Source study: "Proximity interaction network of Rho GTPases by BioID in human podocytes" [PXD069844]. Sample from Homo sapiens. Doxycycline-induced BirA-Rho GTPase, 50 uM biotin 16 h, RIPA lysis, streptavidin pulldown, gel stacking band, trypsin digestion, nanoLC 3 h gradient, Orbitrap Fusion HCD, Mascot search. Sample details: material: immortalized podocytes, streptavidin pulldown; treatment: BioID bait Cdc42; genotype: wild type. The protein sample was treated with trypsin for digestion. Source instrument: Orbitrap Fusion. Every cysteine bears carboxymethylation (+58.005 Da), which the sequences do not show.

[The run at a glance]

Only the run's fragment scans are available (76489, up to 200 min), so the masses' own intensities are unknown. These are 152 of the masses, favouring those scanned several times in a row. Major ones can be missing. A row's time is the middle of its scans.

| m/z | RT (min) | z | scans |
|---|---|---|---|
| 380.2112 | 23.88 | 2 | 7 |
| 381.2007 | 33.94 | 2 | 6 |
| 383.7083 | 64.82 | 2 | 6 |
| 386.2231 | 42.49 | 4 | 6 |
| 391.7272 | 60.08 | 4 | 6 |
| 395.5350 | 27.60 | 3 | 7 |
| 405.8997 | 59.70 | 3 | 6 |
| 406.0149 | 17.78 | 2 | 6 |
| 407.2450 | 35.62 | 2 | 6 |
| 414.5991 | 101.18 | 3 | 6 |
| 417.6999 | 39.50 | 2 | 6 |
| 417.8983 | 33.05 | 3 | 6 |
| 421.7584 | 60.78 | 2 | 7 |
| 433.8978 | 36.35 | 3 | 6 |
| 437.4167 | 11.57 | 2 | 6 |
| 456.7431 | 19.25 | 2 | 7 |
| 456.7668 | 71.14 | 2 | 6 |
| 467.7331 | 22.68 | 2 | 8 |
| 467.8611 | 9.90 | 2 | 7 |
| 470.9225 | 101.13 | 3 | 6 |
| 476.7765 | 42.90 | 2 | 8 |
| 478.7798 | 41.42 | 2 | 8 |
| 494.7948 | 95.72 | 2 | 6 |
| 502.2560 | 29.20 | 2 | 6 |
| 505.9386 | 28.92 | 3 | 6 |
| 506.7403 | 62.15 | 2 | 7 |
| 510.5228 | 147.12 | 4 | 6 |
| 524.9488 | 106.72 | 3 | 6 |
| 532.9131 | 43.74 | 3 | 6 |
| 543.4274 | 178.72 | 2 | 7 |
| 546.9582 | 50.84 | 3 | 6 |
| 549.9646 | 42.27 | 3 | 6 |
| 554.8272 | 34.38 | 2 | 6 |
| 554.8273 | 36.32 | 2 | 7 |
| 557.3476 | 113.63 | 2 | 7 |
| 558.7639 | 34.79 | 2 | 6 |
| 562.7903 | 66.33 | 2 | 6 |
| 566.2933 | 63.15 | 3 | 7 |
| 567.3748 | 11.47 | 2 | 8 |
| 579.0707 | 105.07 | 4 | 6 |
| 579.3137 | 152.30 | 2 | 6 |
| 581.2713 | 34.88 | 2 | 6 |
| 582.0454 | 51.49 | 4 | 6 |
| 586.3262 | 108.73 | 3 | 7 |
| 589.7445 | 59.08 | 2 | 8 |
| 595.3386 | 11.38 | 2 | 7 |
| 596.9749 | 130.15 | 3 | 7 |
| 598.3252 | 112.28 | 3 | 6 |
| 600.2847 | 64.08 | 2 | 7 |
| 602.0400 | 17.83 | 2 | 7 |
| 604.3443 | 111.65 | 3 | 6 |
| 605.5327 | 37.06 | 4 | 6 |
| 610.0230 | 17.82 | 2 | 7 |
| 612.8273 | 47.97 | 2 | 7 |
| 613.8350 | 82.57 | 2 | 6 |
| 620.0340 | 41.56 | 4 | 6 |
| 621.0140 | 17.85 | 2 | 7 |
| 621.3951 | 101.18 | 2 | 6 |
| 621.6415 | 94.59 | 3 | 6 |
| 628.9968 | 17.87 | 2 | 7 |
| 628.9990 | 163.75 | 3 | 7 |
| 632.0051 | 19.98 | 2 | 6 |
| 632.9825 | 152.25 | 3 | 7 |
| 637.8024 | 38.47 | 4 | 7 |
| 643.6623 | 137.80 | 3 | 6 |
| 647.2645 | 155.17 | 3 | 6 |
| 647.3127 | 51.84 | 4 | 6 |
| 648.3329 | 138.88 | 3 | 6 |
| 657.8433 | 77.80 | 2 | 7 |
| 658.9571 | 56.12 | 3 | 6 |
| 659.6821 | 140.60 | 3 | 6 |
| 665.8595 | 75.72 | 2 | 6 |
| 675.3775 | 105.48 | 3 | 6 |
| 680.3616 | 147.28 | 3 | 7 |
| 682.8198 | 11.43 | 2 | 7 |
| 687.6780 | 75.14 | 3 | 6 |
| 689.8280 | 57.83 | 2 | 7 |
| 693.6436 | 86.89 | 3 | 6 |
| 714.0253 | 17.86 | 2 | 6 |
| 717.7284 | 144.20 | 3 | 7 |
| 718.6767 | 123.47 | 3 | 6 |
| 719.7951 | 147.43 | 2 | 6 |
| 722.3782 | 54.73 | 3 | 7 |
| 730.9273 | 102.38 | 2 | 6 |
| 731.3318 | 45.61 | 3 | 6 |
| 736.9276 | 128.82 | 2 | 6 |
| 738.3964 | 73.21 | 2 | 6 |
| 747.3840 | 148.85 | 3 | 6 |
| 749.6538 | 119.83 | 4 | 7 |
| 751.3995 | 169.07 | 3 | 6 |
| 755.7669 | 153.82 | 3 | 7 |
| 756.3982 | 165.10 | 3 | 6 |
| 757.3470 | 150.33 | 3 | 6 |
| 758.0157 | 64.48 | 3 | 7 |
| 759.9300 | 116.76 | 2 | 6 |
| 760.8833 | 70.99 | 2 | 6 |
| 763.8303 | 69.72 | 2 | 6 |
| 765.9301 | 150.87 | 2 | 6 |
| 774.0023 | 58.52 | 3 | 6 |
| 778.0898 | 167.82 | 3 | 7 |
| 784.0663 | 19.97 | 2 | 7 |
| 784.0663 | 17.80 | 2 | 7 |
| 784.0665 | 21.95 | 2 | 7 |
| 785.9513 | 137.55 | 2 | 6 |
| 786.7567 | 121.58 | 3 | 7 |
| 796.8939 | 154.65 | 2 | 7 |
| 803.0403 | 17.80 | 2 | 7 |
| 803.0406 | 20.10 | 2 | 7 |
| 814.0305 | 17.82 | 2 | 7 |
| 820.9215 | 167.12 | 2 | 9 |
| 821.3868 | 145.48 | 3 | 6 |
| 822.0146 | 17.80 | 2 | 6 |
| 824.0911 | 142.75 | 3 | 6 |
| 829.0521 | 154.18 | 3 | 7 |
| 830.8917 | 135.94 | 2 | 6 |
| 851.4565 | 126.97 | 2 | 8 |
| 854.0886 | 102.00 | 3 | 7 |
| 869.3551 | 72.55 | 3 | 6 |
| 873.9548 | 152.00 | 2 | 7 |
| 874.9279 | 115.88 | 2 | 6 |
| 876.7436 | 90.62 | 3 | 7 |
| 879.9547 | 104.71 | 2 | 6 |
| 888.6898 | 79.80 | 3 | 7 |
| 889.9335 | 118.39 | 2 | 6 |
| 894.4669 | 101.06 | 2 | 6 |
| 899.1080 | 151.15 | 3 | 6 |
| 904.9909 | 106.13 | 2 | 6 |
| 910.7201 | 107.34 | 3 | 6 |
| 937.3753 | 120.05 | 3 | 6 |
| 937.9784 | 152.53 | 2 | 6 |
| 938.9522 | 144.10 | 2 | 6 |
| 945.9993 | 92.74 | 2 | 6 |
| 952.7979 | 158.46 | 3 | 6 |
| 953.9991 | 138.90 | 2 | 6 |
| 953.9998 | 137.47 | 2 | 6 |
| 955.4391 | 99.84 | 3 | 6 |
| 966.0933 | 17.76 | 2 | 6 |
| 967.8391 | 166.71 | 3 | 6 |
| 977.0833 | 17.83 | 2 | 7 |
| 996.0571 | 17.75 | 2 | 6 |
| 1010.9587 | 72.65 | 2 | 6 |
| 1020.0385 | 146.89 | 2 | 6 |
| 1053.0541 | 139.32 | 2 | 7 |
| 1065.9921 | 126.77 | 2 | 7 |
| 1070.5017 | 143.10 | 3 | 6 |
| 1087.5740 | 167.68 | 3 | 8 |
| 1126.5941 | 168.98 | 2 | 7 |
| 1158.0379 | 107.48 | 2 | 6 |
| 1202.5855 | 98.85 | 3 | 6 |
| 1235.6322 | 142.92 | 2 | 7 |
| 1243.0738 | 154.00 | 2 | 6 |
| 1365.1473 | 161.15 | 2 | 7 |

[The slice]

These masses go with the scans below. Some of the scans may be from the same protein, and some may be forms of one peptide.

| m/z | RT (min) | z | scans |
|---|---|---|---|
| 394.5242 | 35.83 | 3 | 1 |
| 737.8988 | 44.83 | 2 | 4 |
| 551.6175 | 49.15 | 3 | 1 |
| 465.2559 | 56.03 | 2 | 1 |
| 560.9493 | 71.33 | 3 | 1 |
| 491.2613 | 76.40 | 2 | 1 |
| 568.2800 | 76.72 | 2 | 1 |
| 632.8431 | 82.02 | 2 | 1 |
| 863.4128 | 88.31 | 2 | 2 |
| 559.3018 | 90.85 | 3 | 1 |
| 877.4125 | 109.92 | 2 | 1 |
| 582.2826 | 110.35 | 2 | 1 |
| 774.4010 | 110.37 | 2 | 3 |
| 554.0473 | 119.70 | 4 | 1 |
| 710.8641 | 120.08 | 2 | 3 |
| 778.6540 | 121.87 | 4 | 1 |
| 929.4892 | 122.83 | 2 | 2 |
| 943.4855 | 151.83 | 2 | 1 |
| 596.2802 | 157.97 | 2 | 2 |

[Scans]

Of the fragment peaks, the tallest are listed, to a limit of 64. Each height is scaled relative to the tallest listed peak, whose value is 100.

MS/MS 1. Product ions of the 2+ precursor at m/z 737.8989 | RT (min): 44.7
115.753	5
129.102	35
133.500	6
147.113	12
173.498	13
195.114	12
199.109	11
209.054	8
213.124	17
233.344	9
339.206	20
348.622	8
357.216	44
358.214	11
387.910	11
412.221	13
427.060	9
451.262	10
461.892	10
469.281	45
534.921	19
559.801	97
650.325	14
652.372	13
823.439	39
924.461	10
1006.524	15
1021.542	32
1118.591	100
Explained peaks:
- 147.113: y1 +K
- 469.281: y5
- 823.439: y8 +PQE
- 412.221: y8^2
- 1021.542: y10 +PT
- 1118.591: y11 +P
- 559.801: y11^2
- 357.216: b3 +KVE
- 652.372: b6 +PPT
- 1006.524: b9 +PQE
- 129.102: y1-18
- 339.206: b3-18
- 195.114: int PP
- 199.109: int PT
Peptide: KVEPPTPQEPGPAK (confidence 0.90)
Protein: Myosin phosphatase Rho-interacting protein (MPRIP, Q6WCQ1)

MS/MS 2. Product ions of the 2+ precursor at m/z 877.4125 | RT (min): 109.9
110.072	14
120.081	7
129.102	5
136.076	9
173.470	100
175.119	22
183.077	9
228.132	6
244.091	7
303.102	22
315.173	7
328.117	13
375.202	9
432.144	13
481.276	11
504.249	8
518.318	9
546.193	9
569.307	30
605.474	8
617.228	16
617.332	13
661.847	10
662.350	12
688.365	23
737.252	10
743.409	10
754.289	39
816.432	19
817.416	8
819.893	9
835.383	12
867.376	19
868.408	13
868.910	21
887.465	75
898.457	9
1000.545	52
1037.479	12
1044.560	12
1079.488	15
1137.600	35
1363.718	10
Explained peaks:
- 175.119: y1 +R
- 375.202: y3 +AE
- 504.249: y4 +E
- 617.332: y5 +L
- 688.365: y6 +A
- 816.432: y7 +Q
- 887.465: y8 +A
- 1000.545: y9 +L
- 1137.600: y10 +H
- 569.307: y10^2
- 661.847: y12^2 +NA
- 303.102: b2 +(fo)-CL
- 432.144: b3 +E
- 546.193: b4 +N
- 617.228: b5 +A
- 754.289: b6 +H
- 867.376: b7 +L
- 737.252: b6-17
- 868.408: prec-18^2
- 868.910: prec-17^2
- 110.072: imm. H
- 662.350: y12^2 13C
Peptide: (fo)-CLENAHLAQALEAER (confidence 0.90)
Protein: Myosin phosphatase Rho-interacting protein (MPRIP, Q6WCQ1)

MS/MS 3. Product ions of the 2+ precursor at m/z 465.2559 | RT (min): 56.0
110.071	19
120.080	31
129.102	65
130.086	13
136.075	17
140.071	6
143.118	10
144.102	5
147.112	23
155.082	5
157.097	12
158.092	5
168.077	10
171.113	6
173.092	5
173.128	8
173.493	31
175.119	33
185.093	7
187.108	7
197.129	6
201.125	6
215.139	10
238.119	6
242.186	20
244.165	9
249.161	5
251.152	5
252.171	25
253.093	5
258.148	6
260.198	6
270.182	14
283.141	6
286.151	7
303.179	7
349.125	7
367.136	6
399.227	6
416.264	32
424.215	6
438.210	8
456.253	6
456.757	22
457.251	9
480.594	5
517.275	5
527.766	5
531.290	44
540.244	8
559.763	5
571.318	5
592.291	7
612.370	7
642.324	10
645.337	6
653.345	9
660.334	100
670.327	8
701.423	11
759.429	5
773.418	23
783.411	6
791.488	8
Explained peaks:
- 175.119: y1 +R
- 303.179: y2 +Q
- 416.264: y3 +L
- 531.290: y4 +D
- 660.334: y5 +E
- 773.418: y6 +I
- 157.097: b1 +(fo)-K
- 270.182: b2 +I
- 399.227: b3 +E
- 158.092: y1-17
- 286.151: y2-17
- 642.324: y5-18
- 252.171: b2-18
- 129.102: a1
- 242.186: a2
- 456.253: prec-18^2
Peptide: (fo)-KIEDLQR (confidence 0.90)
Protein: Myosin phosphatase Rho-interacting protein (MPRIP, Q6WCQ1)

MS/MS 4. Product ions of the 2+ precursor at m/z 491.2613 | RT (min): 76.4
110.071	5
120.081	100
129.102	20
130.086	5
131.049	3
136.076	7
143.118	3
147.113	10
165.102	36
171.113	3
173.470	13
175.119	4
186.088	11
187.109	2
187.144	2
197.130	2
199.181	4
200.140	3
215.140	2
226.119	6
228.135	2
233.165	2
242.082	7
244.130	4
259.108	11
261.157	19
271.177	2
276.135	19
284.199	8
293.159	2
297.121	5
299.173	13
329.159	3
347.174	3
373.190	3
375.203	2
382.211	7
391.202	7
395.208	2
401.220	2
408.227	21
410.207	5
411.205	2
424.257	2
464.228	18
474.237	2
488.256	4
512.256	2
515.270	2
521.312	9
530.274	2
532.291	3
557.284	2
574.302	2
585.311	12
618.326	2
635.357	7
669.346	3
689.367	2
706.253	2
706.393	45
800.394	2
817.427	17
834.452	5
Explained peaks:
- 147.113: y1 +K
- 261.157: y2 +N
- 408.227: y3 +F
- 521.312: y4 +I
- 635.357: y5 +N
- 706.393: y6 +A
- 834.452: y7 +Q
- 276.135: b2 +FQ
- 347.174: b3 +A
- 574.302: b5 +NI
- 129.102: y1-18
- 130.086: y1-17
- 244.130: y2-17
- 391.202: y3-17
- 618.326: y5-17
- 689.367: y6-17
- 817.427: y7-17
- 259.108: b2-17
- 186.088: int AN
- 200.140: int NI-28
- 228.135: int NI
- 299.173: int ANI
- 375.203: int NIF
- 120.081: imm. F
Peptide: FQANIFNK (confidence 0.99)
Protein: Myosin phosphatase Rho-interacting protein (MPRIP, Q6WCQ1)

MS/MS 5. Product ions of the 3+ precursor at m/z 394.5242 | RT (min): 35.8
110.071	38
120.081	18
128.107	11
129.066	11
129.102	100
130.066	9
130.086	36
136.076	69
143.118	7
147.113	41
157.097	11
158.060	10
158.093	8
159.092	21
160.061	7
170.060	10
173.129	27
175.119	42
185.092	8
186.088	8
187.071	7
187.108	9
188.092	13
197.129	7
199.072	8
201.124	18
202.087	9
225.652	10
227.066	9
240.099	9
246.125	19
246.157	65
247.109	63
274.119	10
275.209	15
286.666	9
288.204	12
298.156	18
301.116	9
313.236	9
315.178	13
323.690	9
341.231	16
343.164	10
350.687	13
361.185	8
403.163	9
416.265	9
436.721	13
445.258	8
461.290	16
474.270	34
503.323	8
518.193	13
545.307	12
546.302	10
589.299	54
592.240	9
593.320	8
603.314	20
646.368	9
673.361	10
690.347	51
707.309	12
Explained peaks:
- 147.113: y1 +K
- 275.209: y2 +K
- 461.290: y3 +W
- 646.368: y5 +GQ
- 323.690: y5^2
- 129.102: y1-18
- 130.086: y1-17
- 286.666: y4-17^2
- 315.178: y5-17^2
- 436.721: y7-18^2
- 274.119: b2-18
- 403.163: b3-18
- 518.193: b4-18
- 301.116: int DGQ
- 136.076: imm. Y
- 159.092: imm. W
Peptide: QYEDGQWKK (confidence 0.98)
Protein: Myosin phosphatase Rho-interacting protein (MPRIP, Q6WCQ1)
Looks chimeric with: VTDLDAR (2+, m/z 395.21): y1 175.119, b2 201.124, y2 246.157, y3 361.185, y4 474.270, y5 589.299, y6 690.347

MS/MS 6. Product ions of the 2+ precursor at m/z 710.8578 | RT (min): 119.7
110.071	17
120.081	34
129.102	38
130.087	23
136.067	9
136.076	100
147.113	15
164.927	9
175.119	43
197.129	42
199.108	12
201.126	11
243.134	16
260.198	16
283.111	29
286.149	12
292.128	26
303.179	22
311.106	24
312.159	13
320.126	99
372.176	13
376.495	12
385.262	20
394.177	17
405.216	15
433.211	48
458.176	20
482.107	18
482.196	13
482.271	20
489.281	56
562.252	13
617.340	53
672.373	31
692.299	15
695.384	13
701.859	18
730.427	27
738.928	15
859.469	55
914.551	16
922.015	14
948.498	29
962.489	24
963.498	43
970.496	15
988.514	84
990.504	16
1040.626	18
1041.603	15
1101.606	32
Explained peaks:
- 175.119: y1 +R
- 303.179: y2 +Q
- 489.281: y4 +SV
- 617.340: y5 +Q
- 730.427: y6 +L
- 859.469: y7 +E
- 988.514: y8 +E
- 1101.606: y9 +L
- 320.126: b2 +(fo)-QY
- 433.211: b3 +L
- 562.252: b4 +E
- 286.149: y2-17
- 970.496: y8-18
- 292.128: a2
- 405.216: a3
- 701.859: prec-18^2
- 243.134: int LE
- 372.176: int LEE
- 136.076: imm. Y
Peptide: (fo)-QYLEELQSVQR (confidence 0.90)
Protein: Myosin phosphatase Rho-interacting protein (MPRIP, Q6WCQ1)

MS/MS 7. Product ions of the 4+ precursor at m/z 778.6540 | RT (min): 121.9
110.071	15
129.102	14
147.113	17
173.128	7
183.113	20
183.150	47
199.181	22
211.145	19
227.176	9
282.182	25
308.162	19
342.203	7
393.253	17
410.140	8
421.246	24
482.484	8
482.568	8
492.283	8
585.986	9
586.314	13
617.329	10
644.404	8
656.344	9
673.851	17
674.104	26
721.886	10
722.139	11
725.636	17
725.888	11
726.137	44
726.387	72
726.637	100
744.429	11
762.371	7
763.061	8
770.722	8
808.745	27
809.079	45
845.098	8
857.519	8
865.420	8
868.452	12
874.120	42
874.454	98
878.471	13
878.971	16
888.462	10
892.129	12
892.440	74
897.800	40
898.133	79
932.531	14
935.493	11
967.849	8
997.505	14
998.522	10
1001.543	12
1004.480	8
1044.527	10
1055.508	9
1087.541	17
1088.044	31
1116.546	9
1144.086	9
Explained peaks:
- 147.113: y1 +K
- 932.531: y8
- 878.471: y16^2
- 585.986: y16^3
- 1087.541: y20^2
- 1144.086: y21^2 +L
- 763.061: y21^3
- 808.745: y22^3 +H
- 874.120: y24^3 +PV
- 897.800: y25^3 +A
- 935.493: y26^3 +I
- 967.849: y27^3 +P
- 726.137: y27^4
- 308.162: b3 +(pyro)-QVP
- 421.246: b4 +I
- 492.283: b5 +A
- 129.102: y1-18
- 183.113: a2
- 393.253: a4
- 282.182: int PIA
- 110.071: imm. H
- 726.387: y27^4 13C
- 726.637: y27^4 13C2
- 809.079: y22^3 13C
- 874.454: y24^3 13C
- 878.971: y16^2 13C
- 898.133: y25^3 13C
- 1088.044: y20^2 13C
Peptide: (pyro)-QVPIAPVHLSSEDGGDRLSTHELTSLLEK (confidence 0.90)
Protein: Myosin phosphatase Rho-interacting protein (MPRIP, Q6WCQ1)

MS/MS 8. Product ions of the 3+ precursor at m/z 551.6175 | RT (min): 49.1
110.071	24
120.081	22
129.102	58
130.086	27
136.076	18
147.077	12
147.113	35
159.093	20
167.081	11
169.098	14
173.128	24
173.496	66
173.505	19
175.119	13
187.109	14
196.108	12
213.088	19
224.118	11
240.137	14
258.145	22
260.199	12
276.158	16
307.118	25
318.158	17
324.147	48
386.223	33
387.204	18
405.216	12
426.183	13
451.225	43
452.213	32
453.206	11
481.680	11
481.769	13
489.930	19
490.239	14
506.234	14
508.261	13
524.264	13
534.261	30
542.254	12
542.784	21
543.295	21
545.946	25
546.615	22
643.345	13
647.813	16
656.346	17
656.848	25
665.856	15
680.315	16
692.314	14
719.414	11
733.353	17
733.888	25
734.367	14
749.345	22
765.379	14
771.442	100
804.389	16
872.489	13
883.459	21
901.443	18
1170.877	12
Explained peaks:
- 147.113: y1 +K
- 276.158: y2 +E
- 771.442: y6
- 386.223: y6^2
- 872.489: y7 +T
- 733.888: y12^2
- 324.147: b2 +WH
- 452.213: b3 +Q
- 680.315: b5 +VE
- 490.239: b8^2 +TTP
- 129.102: y1-18
- 130.086: y1-17
- 258.145: y2-18
- 543.295: y4-18
- 542.784: y9-18^2
- 656.346: y11-18^2
- 656.848: y11-17^2
- 545.946: prec-17^3
- 110.071: imm. H
- 159.093: imm. W
Peptide: WHQVETTPLREEK (confidence 0.99)
Protein: Myosin phosphatase Rho-interacting protein (MPRIP, Q6WCQ1)

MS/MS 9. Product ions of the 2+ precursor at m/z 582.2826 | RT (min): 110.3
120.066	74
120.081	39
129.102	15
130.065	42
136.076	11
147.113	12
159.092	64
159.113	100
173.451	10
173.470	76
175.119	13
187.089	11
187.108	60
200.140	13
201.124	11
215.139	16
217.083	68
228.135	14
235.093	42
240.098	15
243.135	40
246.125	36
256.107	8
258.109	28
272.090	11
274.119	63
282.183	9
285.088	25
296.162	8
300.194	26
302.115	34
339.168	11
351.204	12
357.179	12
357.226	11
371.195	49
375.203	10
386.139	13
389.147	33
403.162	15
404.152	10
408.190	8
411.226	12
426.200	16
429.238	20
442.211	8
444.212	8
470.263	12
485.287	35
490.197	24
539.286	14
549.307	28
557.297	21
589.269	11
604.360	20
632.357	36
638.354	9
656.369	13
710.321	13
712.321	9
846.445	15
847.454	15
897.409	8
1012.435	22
Explained peaks:
- 120.066: y1 +T
- 235.093: y2 +D
- 187.108: b2 +SV
- 300.194: b3 +I
- 429.238: b4 +E
- 557.297: b5 +Q
- 656.369: b6 +V
- 217.083: y2-18
- 403.162: y3-18
- 490.197: y4-18
- 589.269: y5-18
- 282.183: b3-18
- 411.226: b4-18
- 539.286: b5-18
- 638.354: b6-18
- 159.113: a2
- 339.168: int EQV-18
- 357.179: int EQV
- 371.195: int IEQ
- 389.147: int SWD
- 444.212: int EQVS
- 470.263: int VIEQ
- 159.092: imm. W
Peptide: SVIEQVSWDT (confidence 0.99)
Protein: Myosin phosphatase Rho-interacting protein (MPRIP, Q6WCQ1)
Looks chimeric with: RSIQFVDWCPTGFK (3+, m/z 581.28): y1 147.113, y3 351.204, b3 357.226, b4 485.287, y5 549.307, b5 632.357, y6 710.321

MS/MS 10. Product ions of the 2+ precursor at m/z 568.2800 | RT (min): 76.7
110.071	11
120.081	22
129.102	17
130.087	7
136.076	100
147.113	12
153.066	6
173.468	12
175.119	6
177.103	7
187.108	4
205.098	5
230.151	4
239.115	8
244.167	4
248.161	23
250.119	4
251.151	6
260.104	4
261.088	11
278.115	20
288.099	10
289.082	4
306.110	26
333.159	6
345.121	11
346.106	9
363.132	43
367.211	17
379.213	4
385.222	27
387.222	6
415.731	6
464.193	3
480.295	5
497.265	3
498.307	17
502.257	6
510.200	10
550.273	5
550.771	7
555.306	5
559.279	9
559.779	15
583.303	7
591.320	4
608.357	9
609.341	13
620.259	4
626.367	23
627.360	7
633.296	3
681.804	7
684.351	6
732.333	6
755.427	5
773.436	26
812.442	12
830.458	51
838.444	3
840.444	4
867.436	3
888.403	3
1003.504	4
Explained peaks:
- 147.113: y1 +K
- 248.161: y2 +T
- 385.222: y3 +H
- 498.307: y4 +I
- 626.367: y5 +Q
- 773.436: y6 +F
- 387.222: y6^2
- 830.458: y7 +G
- 415.731: y7^2
- 497.265: y8^2 +Y
- 306.110: b2 +(fo)-NY
- 363.132: b3 +G
- 510.200: b4 +F
- 888.403: b7 +QIH
- 129.102: y1-18
- 130.087: y1-17
- 230.151: y2-18
- 367.211: y3-18
- 480.295: y4-18
- 608.357: y5-18
- 609.341: y5-17
- 755.427: y6-18
- 812.442: y7-18
- 288.099: b2-18
- 289.082: b2-17
- 345.121: b3-18
- 346.106: b3-17
- 278.115: a2
- 559.279: prec-18^2
- 177.103: int GF-28
- 205.098: int GF
- 239.115: int HT
- 251.151: int IH
- 333.159: int GFQ
- 379.213: int QIH
- 110.071: imm. H
- 120.081: imm. F
- 136.076: imm. Y
Peptide: (fo)-NYGFQIHTK (confidence 0.85); or something unlisted (confidence 0.15)
Protein: Myosin phosphatase Rho-interacting protein (MPRIP, Q6WCQ1) (or a close relative)

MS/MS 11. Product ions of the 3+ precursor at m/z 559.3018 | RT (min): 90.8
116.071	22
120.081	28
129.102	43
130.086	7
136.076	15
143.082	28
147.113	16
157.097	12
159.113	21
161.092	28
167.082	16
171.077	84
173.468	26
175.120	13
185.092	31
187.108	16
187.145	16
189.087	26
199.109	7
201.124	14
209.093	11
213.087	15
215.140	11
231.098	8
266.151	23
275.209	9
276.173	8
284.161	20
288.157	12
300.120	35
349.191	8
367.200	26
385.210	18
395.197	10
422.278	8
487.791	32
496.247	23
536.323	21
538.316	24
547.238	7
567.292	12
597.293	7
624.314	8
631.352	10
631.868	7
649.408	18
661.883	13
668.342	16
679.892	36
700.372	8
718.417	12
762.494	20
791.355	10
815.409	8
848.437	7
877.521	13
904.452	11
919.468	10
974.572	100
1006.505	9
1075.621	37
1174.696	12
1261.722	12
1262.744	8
Explained peaks:
- 147.113: y1 +K
- 275.209: y2 +K
- 422.278: y3 +F
- 536.323: y4 +N
- 649.408: y5 +L
- 762.494: y6 +L
- 877.521: y7 +D
- 974.572: y8 +P
- 487.791: y8^2
- 1075.621: y9 +T
- 538.316: y9^2
- 1174.696: y10 +V
- 1261.722: y11 +S
- 679.892: y12^2 +P
- 189.087: b2 +ST
- 129.102: y1-18
- 130.086: y1-17
- 171.077: b2-18
- 300.120: b3-18
- 161.092: a2
- 157.097: int PS-28
- 159.113: int SV-28
- 167.082: int PS-18
- 185.092: int PS
- 187.108: int SV
- 199.109: int TP
- 201.124: int VT
- 213.087: int PD
- 231.098: int TE
- 266.151: int PSV-18
- 276.173: int FK
- 284.161: int PSV
- 288.157: int SVT
- 385.210: int PSVT
- 597.293: int PSVTPD
- 700.372: int PDLLNF
- 120.081: imm. F
Peptide: STEPSVTPDLLNFKK (confidence 0.99)
Protein: Myosin phosphatase Rho-interacting protein (MPRIP, Q6WCQ1)

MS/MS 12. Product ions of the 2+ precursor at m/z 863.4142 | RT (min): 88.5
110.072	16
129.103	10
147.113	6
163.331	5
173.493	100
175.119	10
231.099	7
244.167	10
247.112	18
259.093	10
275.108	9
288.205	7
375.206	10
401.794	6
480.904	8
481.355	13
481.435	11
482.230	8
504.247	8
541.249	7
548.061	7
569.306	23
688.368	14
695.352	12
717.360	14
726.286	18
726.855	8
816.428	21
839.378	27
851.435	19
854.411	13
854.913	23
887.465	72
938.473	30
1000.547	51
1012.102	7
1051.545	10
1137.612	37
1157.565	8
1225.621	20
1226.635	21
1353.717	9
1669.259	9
Compared with scan 2, this peptide measures about 28.00 Da lighter. The peaks in common include that scan's y3, y4, y6, y7, y8, y9, y10 and y10^2. Shifted by that mass: that scan's b2 to 275.108, b6 to 726.286, b7 to 839.378.
Explained peaks:
- 175.119: y1 +R
- 375.206: y3 +AE
- 504.247: y4 +E
- 688.368: y6 +AL
- 816.428: y7 +Q
- 887.465: y8 +A
- 1000.547: y9 +L
- 1137.612: y10 +H
- 569.306: y10^2
- 275.108: b2 +CL
- 726.286: b6
- 839.378: b7 +L
- 717.360: y13-18^2
- 247.112: a2
- 854.411: prec-18^2
- 854.913: prec-17^2
- 110.072: imm. H
Peptide: CLENAHLAQALEAER (confidence 0.99)
Protein: Myosin phosphatase Rho-interacting protein (MPRIP, Q6WCQ1)

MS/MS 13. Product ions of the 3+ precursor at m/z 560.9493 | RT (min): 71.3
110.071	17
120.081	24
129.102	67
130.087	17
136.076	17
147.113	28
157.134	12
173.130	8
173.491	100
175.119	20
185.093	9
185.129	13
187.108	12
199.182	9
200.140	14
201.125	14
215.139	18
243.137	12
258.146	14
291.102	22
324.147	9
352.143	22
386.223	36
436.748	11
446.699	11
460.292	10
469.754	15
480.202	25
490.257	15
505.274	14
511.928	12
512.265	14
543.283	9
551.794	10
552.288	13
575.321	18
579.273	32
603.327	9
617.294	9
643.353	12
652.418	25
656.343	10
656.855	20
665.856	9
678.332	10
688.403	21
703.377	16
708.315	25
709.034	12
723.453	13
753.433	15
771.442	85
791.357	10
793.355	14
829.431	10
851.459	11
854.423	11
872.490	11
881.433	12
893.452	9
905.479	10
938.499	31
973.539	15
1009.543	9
Against scan 8, this peptide measures about 28.00 Da heavier. Shared peaks include scan 8's y1, y6, y6^2 and y7. Shifted by that mass: that scan's b2 to 352.143, b3 to 480.202, b5 to 708.315.
Explained peaks:
- 147.113: y1 +K
- 771.442: y6
- 386.223: y6^2
- 872.490: y7 +T
- 436.748: y7^2
- 973.539: y8 +T
- 551.794: y9^2 +E
- 352.143: b2 +(fo)-WH
- 480.202: b3 +Q
- 579.273: b4 +V
- 708.315: b5 +E
- 129.102: y1-18
- 130.087: y1-17
- 258.146: y2-18
- 753.433: y6-18
- 791.357: b6-18
- 446.699: b7-18^2
- 324.147: a2
- 110.071: imm. H
Peptide: (fo)-WHQVETTPLREEK (confidence 0.90)
Protein: Myosin phosphatase Rho-interacting protein (MPRIP, Q6WCQ1)

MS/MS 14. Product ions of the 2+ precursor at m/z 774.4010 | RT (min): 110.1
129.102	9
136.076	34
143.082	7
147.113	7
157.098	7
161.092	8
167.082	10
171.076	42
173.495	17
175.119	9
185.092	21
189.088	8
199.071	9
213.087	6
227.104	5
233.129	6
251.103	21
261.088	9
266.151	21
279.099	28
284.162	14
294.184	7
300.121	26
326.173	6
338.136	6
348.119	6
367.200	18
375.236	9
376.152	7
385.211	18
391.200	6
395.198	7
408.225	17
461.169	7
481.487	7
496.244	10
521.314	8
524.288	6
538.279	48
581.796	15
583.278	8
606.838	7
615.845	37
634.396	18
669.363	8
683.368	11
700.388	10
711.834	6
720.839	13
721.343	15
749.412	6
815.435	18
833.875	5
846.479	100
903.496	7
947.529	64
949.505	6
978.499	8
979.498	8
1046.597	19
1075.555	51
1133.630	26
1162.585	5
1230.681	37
Against scan 11, this peptide measures about 128.10 Da lighter. Recurring here: that scan's b2 and y1. Shifted by that mass: that scan's y3 to 294.184 (y2 here), y4 to 408.225 (y3 here), y5 to 521.314 (y4 here), y6 to 634.396 (y5 here), y8 to 846.479 (y7 here).
Explained peaks:
- 147.113: y1 +K
- 294.184: y2 +F
- 408.225: y3 +N
- 521.314: y4 +L
- 634.396: y5 +L
- 846.479: y7 +PD
- 947.529: y8 +T
- 1046.597: y9 +V
- 1133.630: y10 +S
- 1230.681: y11 +P
- 615.845: y11^2
- 189.088: b2 +ST
- 129.102: y1-18
- 391.200: y3-17
- 606.838: y11-18^2
- 171.076: b2-18
- 300.121: b3-18
- 583.278: b6-18
- 161.092: a2
- 157.098: int PS-28
- 167.082: int PS-18
- 185.092: int PS
- 213.087: int PD
- 227.104: int EP
- 266.151: int PSV-18
- 284.162: int PSV
- 326.173: int PDL
- 385.211: int PSVT
Peptide: STEPSVTPDLLNFK (confidence 0.99)
Protein: Myosin phosphatase Rho-interacting protein (MPRIP, Q6WCQ1)

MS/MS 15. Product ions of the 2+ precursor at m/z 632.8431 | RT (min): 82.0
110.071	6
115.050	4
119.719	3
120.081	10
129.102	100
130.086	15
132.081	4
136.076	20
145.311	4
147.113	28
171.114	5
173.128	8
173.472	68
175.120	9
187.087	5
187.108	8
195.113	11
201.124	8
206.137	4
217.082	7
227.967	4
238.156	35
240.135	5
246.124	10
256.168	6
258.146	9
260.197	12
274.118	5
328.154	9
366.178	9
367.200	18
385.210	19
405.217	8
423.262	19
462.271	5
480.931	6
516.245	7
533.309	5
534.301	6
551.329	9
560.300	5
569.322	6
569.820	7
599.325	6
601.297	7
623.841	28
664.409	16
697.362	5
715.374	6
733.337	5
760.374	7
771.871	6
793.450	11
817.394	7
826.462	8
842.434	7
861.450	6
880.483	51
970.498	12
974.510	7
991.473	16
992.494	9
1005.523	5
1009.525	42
Explained peaks:
- 147.113: y1 +K
- 260.197: y2 +L
- 423.262: y3 +Y
- 551.329: y4 +Q
- 664.409: y5 +I
- 793.450: y6 +E
- 880.483: y7 +S
- 1009.525: y8 +E
- 569.322: y9^2 +K
- 256.168: b2 +(fo)-VK
- 385.210: b3 +E
- 601.297: b5 +SE
- 842.434: b7 +IQ
- 129.102: y1-18
- 130.086: y1-17
- 533.309: y4-18
- 534.301: y4-17
- 992.494: y8-17
- 560.300: y9-18^2
- 238.156: b2-18
- 367.200: b3-18
- 623.841: prec-18^2
- 217.082: int ES
- 240.135: int KE-18
- 258.146: int KE
- 405.217: int IQY
- 136.076: imm. Y
- 569.820: y9^2 13C
Peptide: (fo)-VKESEIQYLK (confidence 0.90)
Protein: Myosin phosphatase Rho-interacting protein (MPRIP, Q6WCQ1)

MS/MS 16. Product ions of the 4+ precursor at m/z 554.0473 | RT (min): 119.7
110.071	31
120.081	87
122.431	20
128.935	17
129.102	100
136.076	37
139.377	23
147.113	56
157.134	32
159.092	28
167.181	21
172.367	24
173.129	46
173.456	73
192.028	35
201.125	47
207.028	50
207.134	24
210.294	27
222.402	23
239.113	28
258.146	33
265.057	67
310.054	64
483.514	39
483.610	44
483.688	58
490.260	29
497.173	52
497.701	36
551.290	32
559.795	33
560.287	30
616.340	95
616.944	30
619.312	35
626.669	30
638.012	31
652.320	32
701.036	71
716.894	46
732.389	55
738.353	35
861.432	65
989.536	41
Explained peaks:
- 147.113: y1 +K
- 490.260: y4 +QSQ
- 619.312: y5 +E
- 732.389: y6 +L
- 861.432: y7 +E
- 989.536: y8 +K
- 559.795: y9^2 +E
- 616.340: y10^2 +L
- 638.012: y16^3
- 201.125: b2 +LS
- 129.102: y1-18
- 258.146: y2-17
- 551.290: y9-17^2
- 173.129: a2
- 110.071: imm. H
Peptide: LSTHELTSLLEKELEQSQK (confidence 0.99)
Protein: Myosin phosphatase Rho-interacting protein (MPRIP, Q6WCQ1)

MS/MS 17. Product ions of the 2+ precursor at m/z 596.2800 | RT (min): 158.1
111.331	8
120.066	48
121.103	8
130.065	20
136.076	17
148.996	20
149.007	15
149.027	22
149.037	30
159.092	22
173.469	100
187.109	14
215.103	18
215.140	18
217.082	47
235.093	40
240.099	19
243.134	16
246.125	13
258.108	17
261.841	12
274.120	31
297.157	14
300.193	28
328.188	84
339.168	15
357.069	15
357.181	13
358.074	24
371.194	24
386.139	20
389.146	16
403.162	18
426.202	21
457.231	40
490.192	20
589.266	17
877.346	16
Against scan 9, the neutral mass is about 27.99 Da heavier. The peaks in common include that scan's y1 and y2. Moved by the same mass: that scan's b2 to 215.103, b3 to 328.188, b4 to 457.231.
Explained peaks:
- 120.066: y1 +T
- 235.093: y2 +D
- 215.103: b2 +(fo)-SV
- 328.188: b3 +I
- 457.231: b4 +E
- 217.082: y2-18
- 403.162: y3-18
- 490.192: y4-18
- 589.266: y5-18
- 187.109: a2
- 300.193: a3
- 215.140: int IE-28
- 240.099: int EQ-18
- 243.134: int IE
- 246.125: int SW-28
- 258.108: int EQ
- 274.120: int SW
- 371.194: int IEQ
- 389.146: int SWD
- 159.092: imm. W
Peptide: (fo)-SVIEQVSWDT (confidence 0.85); or something unlisted (confidence 0.15)
Protein: Myosin phosphatase Rho-interacting protein (MPRIP, Q6WCQ1)

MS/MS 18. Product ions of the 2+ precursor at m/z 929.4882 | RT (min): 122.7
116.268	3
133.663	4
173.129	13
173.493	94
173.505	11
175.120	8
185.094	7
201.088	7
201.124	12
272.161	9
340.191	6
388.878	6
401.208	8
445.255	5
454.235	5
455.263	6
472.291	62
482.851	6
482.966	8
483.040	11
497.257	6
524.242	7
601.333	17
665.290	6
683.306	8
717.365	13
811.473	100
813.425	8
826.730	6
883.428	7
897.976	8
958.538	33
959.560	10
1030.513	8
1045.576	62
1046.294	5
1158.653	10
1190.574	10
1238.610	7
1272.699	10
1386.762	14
Explained peaks:
- 175.120: y1 +R
- 472.291: y4 +PLS
- 601.333: y5 +E
- 811.473: y7 +PL
- 958.538: y8 +F
- 1045.576: y9 +S
- 1158.653: y10 +L
- 1272.699: y11 +N
- 201.124: b2 +SL
- 272.161: b3 +A
- 401.208: b4 +E
- 455.263: y4-17
- 454.235: b5-18
- 683.306: b7-17
- 883.428: b9-17
- 173.129: a2
- 201.088: int AE
- 340.191: int PLE
Peptide: SLAEANNLSFPLEPLSR (confidence 0.99)
Protein: Cyclin-Y (CCNY, Q8ND76)

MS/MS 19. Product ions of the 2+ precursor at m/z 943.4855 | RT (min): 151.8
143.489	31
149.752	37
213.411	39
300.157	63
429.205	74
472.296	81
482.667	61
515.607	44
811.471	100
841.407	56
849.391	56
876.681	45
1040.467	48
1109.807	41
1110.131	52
Explained peaks:
- 472.296: y4
- 811.471: y7 +PLE
- 300.157: b3 +(fo)-SLA
- 429.205: b4 +E
- 841.407: b8
Peptide: (fo)-SLAEANNLSFPLEPLSR (confidence 0.40); or something unlisted (confidence 0.60)
Protein: Cyclin-Y (CCNY, Q8ND76), if the peptide is right

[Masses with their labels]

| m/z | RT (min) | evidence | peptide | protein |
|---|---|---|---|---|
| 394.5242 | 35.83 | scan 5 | QYEDGQWKK | MPRIP |
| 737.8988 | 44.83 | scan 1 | KVEPPTPQEPGPAK | MPRIP |
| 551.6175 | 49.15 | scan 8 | WHQVETTPLREEK | MPRIP |
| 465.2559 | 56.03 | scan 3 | (fo)-KIEDLQR | MPRIP |
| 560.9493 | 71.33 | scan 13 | (fo)-WHQVETTPLREEK | MPRIP |
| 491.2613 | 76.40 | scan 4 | FQANIFNK | MPRIP |
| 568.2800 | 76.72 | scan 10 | (fo)-NYGFQIHTK | MPRIP (or a close relative) |
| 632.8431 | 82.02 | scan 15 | (fo)-VKESEIQYLK | MPRIP |
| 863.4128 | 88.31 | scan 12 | CLENAHLAQALEAER | MPRIP |
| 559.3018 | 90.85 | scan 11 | STEPSVTPDLLNFKK | MPRIP |
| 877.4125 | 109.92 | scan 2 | (fo)-CLENAHLAQALEAER | MPRIP |
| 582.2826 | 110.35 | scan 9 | SVIEQVSWDT | MPRIP |
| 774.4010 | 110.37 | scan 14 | STEPSVTPDLLNFK | MPRIP |
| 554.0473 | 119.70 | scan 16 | LSTHELTSLLEKELEQSQK | MPRIP |
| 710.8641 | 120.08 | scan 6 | (fo)-QYLEELQSVQR | MPRIP |
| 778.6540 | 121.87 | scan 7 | (pyro)-QVPIAPVHLSSEDGGDRLSTHELTSLLEK | MPRIP |
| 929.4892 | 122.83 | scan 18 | SLAEANNLSFPLEPLSR | CCNY |
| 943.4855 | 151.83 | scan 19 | (fo)-SLAEANNLSFPLEPLSR (only a guess) | CCNY, if the peptide is right |
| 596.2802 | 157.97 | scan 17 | (fo)-SVIEQVSWDT | MPRIP |

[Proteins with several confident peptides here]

- Scans 1, 2, 3, 4, 5, 6, 7, 8, 9, 10, 11, 12, 13, 14, 15, 16 and 17: 14 peptides of Myosin phosphatase Rho-interacting protein (MPRIP, Q6WCQ1). These scans cover residues 12-19, 161-174, 377-391, 397-405, 449-457, 640-688, 738-744, 808-818, 831-845, 908-917 and 1016-1025 of its 1025 residues. 1 of the peptides could also come from a close relative.